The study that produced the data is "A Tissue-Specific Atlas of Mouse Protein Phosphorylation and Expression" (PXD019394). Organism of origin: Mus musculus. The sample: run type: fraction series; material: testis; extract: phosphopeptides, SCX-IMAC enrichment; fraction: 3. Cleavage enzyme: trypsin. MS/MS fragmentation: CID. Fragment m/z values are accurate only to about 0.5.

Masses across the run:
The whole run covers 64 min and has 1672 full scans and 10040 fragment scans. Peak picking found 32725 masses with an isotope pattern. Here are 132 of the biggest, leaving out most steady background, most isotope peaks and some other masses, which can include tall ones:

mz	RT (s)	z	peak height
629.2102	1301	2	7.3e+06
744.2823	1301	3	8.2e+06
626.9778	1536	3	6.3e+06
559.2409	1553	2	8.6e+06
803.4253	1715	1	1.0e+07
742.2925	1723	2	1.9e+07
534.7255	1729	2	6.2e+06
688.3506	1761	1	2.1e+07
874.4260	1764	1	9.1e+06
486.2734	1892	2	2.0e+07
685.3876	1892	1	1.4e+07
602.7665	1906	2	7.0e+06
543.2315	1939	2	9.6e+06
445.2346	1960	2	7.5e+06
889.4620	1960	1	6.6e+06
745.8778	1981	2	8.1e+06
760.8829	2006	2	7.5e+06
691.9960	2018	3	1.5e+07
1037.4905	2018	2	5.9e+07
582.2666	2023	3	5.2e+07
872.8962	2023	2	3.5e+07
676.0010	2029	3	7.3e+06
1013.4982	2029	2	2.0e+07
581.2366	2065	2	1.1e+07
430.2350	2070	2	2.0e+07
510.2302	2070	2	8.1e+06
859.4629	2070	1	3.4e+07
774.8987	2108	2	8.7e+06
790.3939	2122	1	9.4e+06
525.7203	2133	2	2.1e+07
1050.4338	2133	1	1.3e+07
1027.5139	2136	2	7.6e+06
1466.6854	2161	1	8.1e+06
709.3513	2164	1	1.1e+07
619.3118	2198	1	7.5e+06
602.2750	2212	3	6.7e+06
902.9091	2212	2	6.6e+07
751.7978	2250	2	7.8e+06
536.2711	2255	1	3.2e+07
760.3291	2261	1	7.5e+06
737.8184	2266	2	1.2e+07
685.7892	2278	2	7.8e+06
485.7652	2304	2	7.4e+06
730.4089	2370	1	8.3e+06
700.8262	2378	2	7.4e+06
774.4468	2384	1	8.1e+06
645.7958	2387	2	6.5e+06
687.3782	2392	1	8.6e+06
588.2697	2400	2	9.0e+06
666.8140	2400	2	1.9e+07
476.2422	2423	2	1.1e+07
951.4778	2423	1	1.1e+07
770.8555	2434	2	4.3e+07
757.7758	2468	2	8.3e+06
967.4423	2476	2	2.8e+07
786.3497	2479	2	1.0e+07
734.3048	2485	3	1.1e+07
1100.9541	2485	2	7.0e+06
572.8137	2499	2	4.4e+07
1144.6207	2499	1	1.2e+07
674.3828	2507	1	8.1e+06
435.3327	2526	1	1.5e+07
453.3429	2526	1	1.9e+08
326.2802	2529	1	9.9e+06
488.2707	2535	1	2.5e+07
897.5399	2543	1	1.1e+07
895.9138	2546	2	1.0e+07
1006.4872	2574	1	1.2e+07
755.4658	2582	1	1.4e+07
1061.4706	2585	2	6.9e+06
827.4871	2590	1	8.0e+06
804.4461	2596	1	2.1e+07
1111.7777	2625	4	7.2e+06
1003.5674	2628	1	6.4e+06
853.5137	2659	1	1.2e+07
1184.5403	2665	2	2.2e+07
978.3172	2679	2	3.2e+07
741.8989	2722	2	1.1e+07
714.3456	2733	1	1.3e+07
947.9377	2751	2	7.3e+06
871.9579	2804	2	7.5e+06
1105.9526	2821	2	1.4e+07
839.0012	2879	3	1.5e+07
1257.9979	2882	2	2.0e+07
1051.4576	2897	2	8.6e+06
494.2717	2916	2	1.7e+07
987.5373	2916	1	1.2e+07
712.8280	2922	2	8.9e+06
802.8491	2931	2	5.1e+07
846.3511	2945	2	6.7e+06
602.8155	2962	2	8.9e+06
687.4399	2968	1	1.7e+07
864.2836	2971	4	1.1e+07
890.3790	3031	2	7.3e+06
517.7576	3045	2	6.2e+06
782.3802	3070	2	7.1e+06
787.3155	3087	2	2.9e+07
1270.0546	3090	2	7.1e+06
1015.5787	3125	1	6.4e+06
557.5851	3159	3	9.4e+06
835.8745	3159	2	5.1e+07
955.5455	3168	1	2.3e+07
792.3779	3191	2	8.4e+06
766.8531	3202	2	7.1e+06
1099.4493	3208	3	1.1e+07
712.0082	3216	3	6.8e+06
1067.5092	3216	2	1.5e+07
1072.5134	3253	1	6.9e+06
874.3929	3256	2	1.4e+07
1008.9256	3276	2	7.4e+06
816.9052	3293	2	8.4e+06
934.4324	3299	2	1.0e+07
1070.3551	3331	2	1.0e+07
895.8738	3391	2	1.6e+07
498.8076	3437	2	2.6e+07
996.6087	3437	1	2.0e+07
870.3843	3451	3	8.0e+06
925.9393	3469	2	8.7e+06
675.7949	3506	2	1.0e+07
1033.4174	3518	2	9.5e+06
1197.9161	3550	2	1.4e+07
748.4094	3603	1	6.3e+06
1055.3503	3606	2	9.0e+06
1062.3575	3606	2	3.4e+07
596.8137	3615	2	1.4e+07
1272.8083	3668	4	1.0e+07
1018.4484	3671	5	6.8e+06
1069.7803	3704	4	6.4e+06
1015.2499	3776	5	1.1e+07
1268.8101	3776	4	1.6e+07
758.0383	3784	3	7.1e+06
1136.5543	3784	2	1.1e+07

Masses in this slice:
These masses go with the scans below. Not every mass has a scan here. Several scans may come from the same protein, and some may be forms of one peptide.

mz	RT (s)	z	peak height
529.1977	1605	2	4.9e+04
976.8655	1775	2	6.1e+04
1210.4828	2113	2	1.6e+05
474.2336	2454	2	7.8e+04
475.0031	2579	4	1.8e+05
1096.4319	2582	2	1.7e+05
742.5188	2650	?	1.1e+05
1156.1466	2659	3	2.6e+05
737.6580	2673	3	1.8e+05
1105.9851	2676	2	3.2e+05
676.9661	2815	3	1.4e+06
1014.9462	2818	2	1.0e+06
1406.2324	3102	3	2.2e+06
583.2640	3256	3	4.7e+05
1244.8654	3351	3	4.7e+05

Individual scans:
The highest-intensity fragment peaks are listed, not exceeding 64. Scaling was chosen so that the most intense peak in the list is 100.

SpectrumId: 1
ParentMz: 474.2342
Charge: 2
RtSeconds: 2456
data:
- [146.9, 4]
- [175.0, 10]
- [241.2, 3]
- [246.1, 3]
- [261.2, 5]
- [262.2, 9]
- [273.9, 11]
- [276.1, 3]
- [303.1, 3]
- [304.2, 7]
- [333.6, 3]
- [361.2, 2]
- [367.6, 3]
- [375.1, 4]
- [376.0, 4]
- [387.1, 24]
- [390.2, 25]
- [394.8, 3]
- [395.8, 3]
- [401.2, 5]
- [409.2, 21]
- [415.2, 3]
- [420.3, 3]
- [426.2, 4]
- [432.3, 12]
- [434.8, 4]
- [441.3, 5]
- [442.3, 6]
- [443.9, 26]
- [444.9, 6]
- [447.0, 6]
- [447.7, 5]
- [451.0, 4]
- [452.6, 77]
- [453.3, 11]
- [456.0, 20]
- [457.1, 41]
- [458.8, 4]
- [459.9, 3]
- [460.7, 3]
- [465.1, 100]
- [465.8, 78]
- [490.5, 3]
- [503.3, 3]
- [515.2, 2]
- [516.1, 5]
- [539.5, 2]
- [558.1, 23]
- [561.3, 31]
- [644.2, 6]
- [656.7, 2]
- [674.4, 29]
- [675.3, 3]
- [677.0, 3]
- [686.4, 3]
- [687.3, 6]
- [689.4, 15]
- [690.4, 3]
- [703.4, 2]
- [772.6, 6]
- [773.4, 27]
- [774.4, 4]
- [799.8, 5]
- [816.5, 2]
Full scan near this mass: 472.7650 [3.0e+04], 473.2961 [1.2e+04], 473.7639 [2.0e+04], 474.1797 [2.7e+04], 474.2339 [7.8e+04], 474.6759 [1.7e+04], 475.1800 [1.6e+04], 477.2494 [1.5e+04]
Identified fragments: none made
Best match: unassigned

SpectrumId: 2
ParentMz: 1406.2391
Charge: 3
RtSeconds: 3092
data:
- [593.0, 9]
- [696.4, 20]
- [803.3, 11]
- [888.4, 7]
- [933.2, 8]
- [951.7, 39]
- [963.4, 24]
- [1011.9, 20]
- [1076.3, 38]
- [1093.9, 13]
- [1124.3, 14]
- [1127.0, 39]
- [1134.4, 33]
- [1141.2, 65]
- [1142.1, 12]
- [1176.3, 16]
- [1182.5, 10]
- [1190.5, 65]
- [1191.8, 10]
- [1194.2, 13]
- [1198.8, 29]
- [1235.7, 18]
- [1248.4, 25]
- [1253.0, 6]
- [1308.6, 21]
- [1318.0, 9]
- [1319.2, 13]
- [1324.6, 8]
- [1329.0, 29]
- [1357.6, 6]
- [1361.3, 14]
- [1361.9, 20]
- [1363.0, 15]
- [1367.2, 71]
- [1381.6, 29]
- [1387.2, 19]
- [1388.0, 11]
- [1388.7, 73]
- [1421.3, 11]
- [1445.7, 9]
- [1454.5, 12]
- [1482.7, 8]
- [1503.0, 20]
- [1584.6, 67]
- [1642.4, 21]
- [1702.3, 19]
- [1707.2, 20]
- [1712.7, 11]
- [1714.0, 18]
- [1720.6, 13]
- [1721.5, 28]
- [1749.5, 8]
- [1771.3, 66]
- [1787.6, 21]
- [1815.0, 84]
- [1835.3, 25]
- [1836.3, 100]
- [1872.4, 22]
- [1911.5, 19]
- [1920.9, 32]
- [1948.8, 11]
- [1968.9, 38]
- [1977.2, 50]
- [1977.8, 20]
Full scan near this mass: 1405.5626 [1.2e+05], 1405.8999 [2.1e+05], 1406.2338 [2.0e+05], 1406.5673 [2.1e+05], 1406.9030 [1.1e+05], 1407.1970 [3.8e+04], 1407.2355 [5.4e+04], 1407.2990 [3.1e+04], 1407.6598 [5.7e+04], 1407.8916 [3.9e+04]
Identified fragments: [(803.3, "y7 or b8"), (951.7, "b16^2"), (1076.3, "b18^2"), (1190.5, "b20^2"), (1248.4, "b21^2"), (1308.6, "y11"), (1388.7, "b24-H2O^2"), (1454.5, "b25^2"), (1584.6, "b27^2"), (1642.4, "b28^2"), (1720.6, "y15"), (1771.3, "b30^2"), (1787.6, "b15"), (1815.0, "y30^2"), (1920.9, "b33^2"), (1948.8, "y17"), (1977.2, "b34^2")]
Best match: GADEDVDTFRQES[+79.9663]QENSYDIDQGNLNFDEEPSDLQD via the M+2 peak - 35% / GADEDVDTFRQESQENS[+79.9663]YDIDQGNLNFDEEPSDLQD via the M+2 peak - 25% / GADEDVDTFRQESQENSY[+79.9663]DIDQGNLNFDEEPSDLQD via the M+2 peak - 10% / GADEDVDT[+79.9663]FRQESQENSYDIDQGNLNFDEEPSDLQD via the M+2 peak - 10% / something unlisted - 20%

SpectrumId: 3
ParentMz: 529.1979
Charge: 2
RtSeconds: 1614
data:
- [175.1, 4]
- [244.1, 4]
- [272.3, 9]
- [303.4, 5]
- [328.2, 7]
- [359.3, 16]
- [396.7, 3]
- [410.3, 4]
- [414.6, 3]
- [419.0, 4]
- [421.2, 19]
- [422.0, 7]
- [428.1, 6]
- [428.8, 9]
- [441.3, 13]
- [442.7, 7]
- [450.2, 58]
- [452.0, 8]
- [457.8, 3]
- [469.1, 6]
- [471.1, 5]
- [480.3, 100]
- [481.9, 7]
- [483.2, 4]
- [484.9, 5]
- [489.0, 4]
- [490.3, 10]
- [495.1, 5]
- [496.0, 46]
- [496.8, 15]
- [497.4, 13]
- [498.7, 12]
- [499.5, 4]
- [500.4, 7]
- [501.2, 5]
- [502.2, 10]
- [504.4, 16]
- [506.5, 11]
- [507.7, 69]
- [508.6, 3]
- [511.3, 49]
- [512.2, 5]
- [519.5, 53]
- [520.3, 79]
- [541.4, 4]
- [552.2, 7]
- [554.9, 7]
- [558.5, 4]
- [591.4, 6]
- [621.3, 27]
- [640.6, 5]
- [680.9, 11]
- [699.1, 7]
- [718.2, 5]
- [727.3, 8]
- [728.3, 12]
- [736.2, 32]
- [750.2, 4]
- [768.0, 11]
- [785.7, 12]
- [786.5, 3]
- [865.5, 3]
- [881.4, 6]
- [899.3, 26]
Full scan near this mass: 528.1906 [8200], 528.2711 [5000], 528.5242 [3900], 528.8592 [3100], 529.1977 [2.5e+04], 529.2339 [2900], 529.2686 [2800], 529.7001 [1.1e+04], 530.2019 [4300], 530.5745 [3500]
Identified fragments: [(175.1, "y1"), (272.3, "y2"), (359.3, "y3"), (441.3, "y7-H2O^2"), (450.2, "y7^2"), (506.5, "y4"), (520.3, "p-H2O^2"), (552.2, "b4"), (621.3, "y5"), (736.2, "y6"), (881.4, "y7-H2O"), (899.3, "y7")]
Best match: [+43.0058]-DYDDM[+15.9949]SPR - 85% / something unlisted - 15%

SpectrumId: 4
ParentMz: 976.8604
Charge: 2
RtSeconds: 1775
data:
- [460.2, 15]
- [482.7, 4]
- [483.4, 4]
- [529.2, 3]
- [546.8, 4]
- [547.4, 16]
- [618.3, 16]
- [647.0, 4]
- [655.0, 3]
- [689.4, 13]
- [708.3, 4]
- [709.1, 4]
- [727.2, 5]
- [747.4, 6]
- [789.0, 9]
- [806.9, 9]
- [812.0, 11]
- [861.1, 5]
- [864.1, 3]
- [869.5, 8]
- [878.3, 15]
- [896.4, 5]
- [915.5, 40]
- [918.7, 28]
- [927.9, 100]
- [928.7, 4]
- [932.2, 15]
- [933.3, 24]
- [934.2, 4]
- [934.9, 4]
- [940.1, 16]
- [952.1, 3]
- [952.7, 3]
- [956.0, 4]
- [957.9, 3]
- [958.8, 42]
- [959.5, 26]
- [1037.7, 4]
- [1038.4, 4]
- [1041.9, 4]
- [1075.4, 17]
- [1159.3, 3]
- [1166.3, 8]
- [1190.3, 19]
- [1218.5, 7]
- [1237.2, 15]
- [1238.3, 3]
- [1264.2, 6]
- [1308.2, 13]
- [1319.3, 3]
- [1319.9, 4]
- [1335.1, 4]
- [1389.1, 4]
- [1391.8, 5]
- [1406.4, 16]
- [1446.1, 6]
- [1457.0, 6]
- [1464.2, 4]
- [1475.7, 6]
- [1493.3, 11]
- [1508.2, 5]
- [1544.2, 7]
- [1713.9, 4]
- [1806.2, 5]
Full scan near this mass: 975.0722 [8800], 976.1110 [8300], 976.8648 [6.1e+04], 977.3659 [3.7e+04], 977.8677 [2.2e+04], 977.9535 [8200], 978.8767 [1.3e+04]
Identified fragments: [(460.2, "y4"), (547.4, "y5"), (618.3, "y6"), (689.4, "y7"), (878.3, "b7"), (915.5, "y9"), (927.9, "p-H3PO4^2"), (933.3, "y16^2"), (940.1, "b8-H3PO4"), (1038.4, "b8"), (1075.4, "y10"), (1166.3, "b10-H3PO4"), (1190.3, "y11"), (1237.2, "b11-H3PO4"), (1238.3, "b11-H3PO4 13C"), (1264.2, "b10"), (1308.2, "b12-H3PO4"), (1406.4, "b12"), (1475.7, "y14-H3PO4"), (1493.3, "b13")]
Best match: SYESS[+79.9663]EDC[+57.0215]PEAASSPTR - 45% / S[+79.9663]YESSEDC[+57.0215]PEAASSPTR - 30% / SYES[+79.9663]SEDC[+57.0215]PEAASSPTR - 20%

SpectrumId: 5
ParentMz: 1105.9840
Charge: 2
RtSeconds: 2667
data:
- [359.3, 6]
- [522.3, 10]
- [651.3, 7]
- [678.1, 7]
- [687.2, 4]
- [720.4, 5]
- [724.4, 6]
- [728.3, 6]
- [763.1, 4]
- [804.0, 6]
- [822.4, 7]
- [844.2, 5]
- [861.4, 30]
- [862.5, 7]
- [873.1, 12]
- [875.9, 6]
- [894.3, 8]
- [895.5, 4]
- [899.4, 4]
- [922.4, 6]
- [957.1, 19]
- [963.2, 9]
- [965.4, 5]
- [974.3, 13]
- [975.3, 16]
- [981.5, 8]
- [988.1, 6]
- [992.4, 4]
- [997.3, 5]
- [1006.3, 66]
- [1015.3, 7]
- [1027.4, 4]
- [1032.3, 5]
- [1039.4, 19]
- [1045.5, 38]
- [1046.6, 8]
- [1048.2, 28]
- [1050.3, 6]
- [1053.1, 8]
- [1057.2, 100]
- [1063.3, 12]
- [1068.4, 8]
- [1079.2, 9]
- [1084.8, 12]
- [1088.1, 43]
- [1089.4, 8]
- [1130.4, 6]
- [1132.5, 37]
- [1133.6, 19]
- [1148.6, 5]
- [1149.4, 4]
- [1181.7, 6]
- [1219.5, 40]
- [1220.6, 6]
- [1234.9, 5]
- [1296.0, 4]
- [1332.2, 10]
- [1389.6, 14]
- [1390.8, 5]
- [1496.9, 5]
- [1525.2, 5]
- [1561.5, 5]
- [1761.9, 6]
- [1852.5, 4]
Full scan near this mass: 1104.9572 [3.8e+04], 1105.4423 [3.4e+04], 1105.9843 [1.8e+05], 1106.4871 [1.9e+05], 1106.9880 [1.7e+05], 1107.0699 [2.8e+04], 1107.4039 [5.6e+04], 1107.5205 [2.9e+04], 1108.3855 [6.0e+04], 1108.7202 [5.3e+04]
Identified fragments: [(522.3, "y4"), (651.3, "y5"), (861.4, "y7"), (862.5, "y7 13C"), (873.1, "y18-H3PO4^2"), (894.3, "b11-H3PO4"), (895.5, "b11-H3PO4 13C"), (957.1, "y20-H3PO4^2 or y19^2"), (974.3, "b11-H2O"), (975.3, "b11-NH3"), (981.5, "b12-H3PO4"), (992.4, "b11"), (1006.3, "y20^2"), (1027.4, "y9-H2O"), (1045.5, "y9"), (1046.6, "y9 13C"), (1057.2, "p-H3PO4^2"), (1068.4, "b13-H3PO4"), (1079.2, "b12"), (1132.5, "y10"), (1133.6, "y10 13C"), (1219.5, "y11"), (1220.6, "y11 13C"), (1389.6, "y13"), (1390.8, "y13 13C")]
Best match: EAPAGGS[+79.9663]GDGLSSPSPLEYSPR - 99%

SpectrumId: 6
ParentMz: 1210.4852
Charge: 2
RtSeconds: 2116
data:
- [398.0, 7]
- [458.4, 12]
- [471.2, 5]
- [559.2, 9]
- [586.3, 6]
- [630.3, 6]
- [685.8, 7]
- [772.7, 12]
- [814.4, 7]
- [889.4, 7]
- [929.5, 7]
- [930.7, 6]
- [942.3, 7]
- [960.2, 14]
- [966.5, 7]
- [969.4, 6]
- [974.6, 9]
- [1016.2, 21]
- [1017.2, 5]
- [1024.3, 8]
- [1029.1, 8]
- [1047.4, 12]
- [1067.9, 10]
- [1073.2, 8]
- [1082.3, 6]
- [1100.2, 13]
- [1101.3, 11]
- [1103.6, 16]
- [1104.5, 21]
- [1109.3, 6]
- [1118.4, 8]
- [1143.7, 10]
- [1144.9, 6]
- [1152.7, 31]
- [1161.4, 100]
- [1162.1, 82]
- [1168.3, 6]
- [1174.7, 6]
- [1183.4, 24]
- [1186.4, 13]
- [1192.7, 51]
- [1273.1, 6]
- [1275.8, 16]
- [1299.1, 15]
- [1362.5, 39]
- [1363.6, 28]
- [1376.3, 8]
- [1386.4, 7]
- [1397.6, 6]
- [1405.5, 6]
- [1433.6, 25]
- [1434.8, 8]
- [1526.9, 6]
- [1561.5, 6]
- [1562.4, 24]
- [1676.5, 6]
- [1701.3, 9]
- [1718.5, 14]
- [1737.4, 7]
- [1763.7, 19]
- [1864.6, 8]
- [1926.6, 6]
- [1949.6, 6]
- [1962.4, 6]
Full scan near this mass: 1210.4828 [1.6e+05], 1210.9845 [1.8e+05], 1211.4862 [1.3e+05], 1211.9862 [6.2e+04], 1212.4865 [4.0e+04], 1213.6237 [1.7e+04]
Identified fragments: [(458.4, "y4"), (471.2, "b4"), (559.2, "b6-H3PO4"), (586.3, "y5"), (814.4, "y7"), (889.4, "b9-H3PO4"), (929.5, "y8"), (960.2, "b10-H3PO4"), (966.5, "y19-H2O^2"), (969.4, "b9-H2O"), (1016.2, "y9"), (1017.2, "y9 13C"), (1047.4, "b11-H3PO4"), (1103.6, "y10"), (1118.4, "b12-H3PO4"), (1161.4, "p-H3PO4^2"), (1186.4, "y11-H2O"), (1275.8, "y12"), (1299.1, "b13-H2O"), (1362.5, "y13"), (1363.6, "y13 13C"), (1376.3, "a14"), (1386.4, "b14-H2O"), (1433.6, "y14"), (1561.5, "y15"), (1676.5, "y16"), (1718.5, "b17-NH3"), (1763.7, "y17"), (1864.6, "b19-H3PO4"), (1949.6, "y19"), (1962.4, "b19")]
Best match: MGS[+79.9663]DGESDQASATSSDEVQSPVR - 70% / MGSDGES[+79.9663]DQASATSSDEVQSPVR - 25%

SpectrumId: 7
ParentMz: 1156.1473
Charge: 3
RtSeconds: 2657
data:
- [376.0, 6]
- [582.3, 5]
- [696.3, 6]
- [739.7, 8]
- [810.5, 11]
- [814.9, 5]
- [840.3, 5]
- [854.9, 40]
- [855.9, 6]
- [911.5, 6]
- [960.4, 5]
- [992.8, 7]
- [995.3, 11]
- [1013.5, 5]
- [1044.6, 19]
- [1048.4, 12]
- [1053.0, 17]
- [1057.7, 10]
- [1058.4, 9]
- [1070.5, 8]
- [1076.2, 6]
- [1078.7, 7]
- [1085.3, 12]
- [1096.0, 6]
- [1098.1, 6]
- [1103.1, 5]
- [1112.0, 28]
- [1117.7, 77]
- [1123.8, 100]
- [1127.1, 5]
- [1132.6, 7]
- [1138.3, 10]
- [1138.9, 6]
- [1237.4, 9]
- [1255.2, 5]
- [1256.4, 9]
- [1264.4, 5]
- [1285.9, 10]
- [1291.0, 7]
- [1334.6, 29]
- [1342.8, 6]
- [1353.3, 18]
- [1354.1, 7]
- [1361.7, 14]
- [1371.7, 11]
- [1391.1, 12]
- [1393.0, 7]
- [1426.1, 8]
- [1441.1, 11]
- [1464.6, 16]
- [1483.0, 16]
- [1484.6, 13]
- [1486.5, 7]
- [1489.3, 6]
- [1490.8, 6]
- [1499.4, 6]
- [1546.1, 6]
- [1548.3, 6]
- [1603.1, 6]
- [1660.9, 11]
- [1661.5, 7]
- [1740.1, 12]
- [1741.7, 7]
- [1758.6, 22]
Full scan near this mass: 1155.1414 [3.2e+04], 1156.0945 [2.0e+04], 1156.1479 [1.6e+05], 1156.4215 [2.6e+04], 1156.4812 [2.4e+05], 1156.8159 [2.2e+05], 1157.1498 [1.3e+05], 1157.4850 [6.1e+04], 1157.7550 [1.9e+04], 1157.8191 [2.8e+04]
Identified fragments: [(696.3, "b15-H3PO4^2"), (854.9, "y14^2"), (911.5, "y15^2"), (992.8, "b19^2"), (1044.6, "y17-H2O^2"), (1057.7, "b20^2"), (1112.0, "y19-H3PO4^2"), (1123.8, "p-H3PO4^3"), (1256.4, "y10"), (1285.9, "y23-H3PO4^2"), (1291.0, "y22^2"), (1334.6, "y23^2"), (1353.3, "y11"), (1354.1, "y11 13C"), (1361.7, "b14"), (1391.1, "y24^2"), (1441.1, "y25^2"), (1464.6, "y12-H2O"), (1484.6, "y26^2"), (1660.9, "b30^2 or b17-H3PO4"), (1758.6, "b17")]
Best match: S[+79.9663]GSGMSVISSSSVDQRLPEEPSS[+79.9663]EDEQQPEK - 25% / SGS[+79.9663]GMSVISSSSVDQRLPEEPSS[+79.9663]EDEQQPEK - 15% / S[+79.9663]GSGMSVISSSSVDQRLPEEPS[+79.9663]SEDEQQPEK - 15% / SGS[+79.9663]GMSVISSSSVDQRLPEEPS[+79.9663]SEDEQQPEK - 10% / something unlisted - 35%

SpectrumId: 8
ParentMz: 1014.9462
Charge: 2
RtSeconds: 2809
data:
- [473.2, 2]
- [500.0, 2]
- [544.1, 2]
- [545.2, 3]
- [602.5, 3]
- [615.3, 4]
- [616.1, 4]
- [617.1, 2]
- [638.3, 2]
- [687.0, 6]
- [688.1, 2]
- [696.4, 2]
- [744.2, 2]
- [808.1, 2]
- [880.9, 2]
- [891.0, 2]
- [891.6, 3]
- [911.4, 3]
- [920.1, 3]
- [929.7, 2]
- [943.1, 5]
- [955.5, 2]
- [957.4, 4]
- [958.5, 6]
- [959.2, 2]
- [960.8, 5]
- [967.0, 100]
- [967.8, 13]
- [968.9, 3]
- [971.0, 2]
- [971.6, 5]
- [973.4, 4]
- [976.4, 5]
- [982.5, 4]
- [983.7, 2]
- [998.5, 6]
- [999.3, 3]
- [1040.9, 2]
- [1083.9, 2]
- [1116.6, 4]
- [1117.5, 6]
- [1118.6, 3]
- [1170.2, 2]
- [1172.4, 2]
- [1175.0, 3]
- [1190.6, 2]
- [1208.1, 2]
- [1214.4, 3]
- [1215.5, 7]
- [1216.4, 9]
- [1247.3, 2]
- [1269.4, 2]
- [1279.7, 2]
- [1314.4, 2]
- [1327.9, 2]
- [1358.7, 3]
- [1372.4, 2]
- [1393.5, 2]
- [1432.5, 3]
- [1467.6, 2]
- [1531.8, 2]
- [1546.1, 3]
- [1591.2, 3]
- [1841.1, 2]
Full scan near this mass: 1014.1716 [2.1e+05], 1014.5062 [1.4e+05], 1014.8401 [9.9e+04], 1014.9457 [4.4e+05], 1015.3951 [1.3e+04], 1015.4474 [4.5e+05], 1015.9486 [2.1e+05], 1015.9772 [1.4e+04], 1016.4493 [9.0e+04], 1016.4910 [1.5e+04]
Identified fragments: [(615.3, "b6"), (891.6, "y8-H3PO4"), (1116.6, "y11-H3PO4"), (1117.5, "y10"), (1118.6, "y10 13C"), (1214.4, "y11"), (1467.6, "y14-H2O")]
Best match: [+42.0106]-MDLAAAAEPGAGS[+79.9663]QHPEVR - 90%

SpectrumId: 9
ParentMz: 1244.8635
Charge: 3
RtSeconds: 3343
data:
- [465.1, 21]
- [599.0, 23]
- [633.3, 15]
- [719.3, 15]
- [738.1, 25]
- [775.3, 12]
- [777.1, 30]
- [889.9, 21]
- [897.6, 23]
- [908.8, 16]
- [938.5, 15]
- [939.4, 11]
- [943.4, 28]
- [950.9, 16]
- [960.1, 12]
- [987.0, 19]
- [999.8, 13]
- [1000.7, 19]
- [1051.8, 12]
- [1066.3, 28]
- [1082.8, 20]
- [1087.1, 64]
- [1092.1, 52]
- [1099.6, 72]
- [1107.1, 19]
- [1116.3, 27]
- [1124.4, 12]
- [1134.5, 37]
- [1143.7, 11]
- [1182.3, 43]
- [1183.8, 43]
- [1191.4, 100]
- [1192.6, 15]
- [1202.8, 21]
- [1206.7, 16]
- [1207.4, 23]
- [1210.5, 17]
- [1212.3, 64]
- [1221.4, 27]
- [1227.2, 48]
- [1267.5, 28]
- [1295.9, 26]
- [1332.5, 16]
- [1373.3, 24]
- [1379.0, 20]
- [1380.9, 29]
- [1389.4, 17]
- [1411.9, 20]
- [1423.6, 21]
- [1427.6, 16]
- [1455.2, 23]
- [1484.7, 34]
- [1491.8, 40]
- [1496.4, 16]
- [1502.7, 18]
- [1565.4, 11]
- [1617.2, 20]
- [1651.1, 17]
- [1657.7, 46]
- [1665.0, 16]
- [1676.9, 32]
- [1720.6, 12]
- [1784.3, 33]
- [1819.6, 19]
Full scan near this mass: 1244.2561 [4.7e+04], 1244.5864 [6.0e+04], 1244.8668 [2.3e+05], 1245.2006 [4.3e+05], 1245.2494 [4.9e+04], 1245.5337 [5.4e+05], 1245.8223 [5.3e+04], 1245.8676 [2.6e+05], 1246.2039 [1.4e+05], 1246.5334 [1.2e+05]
Identified fragments: [(719.3, "y13^2"), (775.3, "y7"), (777.1, "y14^2"), (908.8, "b16^2"), (938.5, "y8"), (943.4, "b9-NH3"), (1051.8, "y19^2"), (1099.6, "b20-H3PO4^2"), (1124.4, "y10"), (1143.7, "y21-H3PO4^2"), (1192.6, "y21^2 or a11"), (1207.4, "b22-H3PO4^2"), (1212.3, "p-H3PO4^3"), (1221.4, "y11"), (1332.5, "b12-NH3"), (1617.2, "y29-H3PO4^2")]
Best match: SLNSDVSC[+57.0215]PFLES[+79.9663]DLAYSDDDTPSVYENGLSQK - 25% / S[+79.9663]LNSDVSC[+57.0215]PFLESDLAYSDDDTPSVYENGLSQK - 20% / SLNSDVSC[+57.0215]PFLESDLAYS[+79.9663]DDDTPSVYENGLSQK - 15% / SLNSDVS[+79.9663]C[+57.0215]PFLESDLAYSDDDTPSVYENGLSQK - 10% / something unlisted - 30%

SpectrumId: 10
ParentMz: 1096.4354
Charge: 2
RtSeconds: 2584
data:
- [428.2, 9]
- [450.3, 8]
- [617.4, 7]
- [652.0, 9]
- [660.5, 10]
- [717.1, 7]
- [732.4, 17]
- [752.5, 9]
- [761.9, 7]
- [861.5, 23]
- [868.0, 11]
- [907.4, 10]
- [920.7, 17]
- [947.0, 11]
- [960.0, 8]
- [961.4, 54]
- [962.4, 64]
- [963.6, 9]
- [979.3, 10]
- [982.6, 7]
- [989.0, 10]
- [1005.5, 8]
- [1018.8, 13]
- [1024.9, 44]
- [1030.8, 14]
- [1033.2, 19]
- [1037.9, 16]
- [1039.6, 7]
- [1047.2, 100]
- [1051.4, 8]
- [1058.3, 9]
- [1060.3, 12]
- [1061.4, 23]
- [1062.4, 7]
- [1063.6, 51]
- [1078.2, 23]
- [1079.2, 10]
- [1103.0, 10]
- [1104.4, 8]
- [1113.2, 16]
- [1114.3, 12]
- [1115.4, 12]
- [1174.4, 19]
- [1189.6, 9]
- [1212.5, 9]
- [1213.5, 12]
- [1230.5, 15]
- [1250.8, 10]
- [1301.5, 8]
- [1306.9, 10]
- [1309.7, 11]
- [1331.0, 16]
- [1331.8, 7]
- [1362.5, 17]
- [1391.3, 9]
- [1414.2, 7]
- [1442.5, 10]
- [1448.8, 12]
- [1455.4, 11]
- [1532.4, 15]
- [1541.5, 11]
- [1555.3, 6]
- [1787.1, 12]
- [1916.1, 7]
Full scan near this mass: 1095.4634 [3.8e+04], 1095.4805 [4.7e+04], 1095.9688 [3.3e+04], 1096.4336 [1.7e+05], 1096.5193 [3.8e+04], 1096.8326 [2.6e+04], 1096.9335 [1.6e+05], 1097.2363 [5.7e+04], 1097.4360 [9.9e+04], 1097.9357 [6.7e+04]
Identified fragments: [(428.2, "y4-NH3"), (652.0, "y12^2"), (732.4, "y7"), (861.5, "y8"), (1033.2, "b9-H3PO4"), (1047.2, "p-H3PO4^2"), (1061.4, "y10"), (1062.4, "y10 13C"), (1104.4, "b10-H3PO4"), (1113.2, "b9-H2O"), (1174.4, "y11"), (1362.5, "b12-H3PO4"), (1442.5, "b12-H2O"), (1532.4, "y14")]
Best match: FDDS[+79.9663]DTEQIAEEGDDNLAK - 70% / FDDSDT[+79.9663]EQIAEEGDDNLAK - 20%

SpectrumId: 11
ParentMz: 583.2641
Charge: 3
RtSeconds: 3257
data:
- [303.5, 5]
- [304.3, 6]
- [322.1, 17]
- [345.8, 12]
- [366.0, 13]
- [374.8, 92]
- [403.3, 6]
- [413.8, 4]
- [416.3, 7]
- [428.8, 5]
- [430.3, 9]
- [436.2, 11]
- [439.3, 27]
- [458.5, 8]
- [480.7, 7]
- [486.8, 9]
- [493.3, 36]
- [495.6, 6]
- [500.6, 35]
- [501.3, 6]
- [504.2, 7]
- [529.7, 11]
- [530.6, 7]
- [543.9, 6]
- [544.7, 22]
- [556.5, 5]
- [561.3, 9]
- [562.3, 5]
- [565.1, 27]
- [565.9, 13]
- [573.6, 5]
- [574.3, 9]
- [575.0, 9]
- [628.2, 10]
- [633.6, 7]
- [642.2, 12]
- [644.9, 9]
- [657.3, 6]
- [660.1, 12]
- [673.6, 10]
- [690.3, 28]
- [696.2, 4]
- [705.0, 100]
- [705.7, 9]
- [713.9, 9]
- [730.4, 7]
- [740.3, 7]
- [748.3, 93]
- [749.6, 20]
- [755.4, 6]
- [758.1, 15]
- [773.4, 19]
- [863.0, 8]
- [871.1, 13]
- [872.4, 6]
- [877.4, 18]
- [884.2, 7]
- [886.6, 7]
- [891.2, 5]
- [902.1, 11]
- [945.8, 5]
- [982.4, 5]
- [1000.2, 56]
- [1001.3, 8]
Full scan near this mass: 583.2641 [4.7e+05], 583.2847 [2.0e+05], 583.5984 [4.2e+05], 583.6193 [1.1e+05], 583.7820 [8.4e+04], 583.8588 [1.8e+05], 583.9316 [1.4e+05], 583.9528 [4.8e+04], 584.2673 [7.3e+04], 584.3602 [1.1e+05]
Identified fragments: [(374.8, "y6^2"), (436.2, "b8^2"), (439.3, "y7^2"), (495.6, "y8^2"), (500.6, "b9^2"), (504.2, "y4"), (573.6, "b11-H3PO4^2"), (660.1, "b7-H3PO4"), (673.6, "b12^2 or b13-H3PO4^2"), (713.9, "b13-H2O^2"), (730.4, "y6-H2O"), (748.3, "y6"), (758.1, "b7"), (871.1, "b8"), (877.4, "y7"), (1000.2, "b9"), (1001.3, "b9 13C")]
Best match: S[+79.9663]SSTSDILEPFTVER - 30% / SSS[+79.9663]TSDILEPFTVER - 25% / SS[+79.9663]STSDILEPFTVER - 20% / SSSTS[+79.9663]DILEPFTVER - 15%

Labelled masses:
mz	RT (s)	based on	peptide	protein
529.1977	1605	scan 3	[+43.0058]-DYDDM[+15.9949]SPR	Hnrnpk
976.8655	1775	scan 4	SYESS[+79.9663]EDC[+57.0215]PEAASSPTR (site uncertain)	Alkbh5
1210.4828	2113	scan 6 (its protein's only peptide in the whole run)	MGS[+79.9663]DGESDQASATSSDEVQSPVR (site uncertain)	Cdk16 (rests on one peptide)
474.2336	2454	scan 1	no label	-
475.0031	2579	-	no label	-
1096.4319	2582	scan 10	FDDS[+79.9663]DTEQIAEEGDDNLAK (site uncertain)	a variant or close relative of Pikfyve
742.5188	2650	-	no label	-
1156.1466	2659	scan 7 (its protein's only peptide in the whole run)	S[+79.9663]GSGMSVISSSSVDQRLPEEPSS[+79.9663]EDEQQPEK (only a guess)	Itsn1, if the peptide is right (rests on one peptide)
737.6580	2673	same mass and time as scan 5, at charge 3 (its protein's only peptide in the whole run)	EAPAGGS[+79.9663]GDGLSSPSPLEYSPR	Crocc (rests on one peptide)
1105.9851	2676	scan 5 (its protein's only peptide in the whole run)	EAPAGGS[+79.9663]GDGLSSPSPLEYSPR	Crocc (rests on one peptide)
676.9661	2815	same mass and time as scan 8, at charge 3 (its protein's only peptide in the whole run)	[+42.0106]-MDLAAAAEPGAGS[+79.9663]QHPEVR	Mcm6 (rests on one peptide)
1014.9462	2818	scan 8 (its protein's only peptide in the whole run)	[+42.0106]-MDLAAAAEPGAGS[+79.9663]QHPEVR	Mcm6 (rests on one peptide)
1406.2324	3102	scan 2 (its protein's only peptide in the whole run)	GADEDVDTFRQES[+79.9663]QENSYDIDQGNLNFDEEPSDLQD via the M+2 peak (site uncertain)	Rsph1 (rests on one peptide)
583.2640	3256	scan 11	S[+79.9663]SSTSDILEPFTVER (site uncertain)	Ralgapa1
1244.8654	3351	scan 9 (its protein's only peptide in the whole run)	SLNSDVSC[+57.0215]PFLES[+79.9663]DLAYSDDDTPSVYENGLSQK (only a guess)	Atad2, if the peptide is right (rests on one peptide)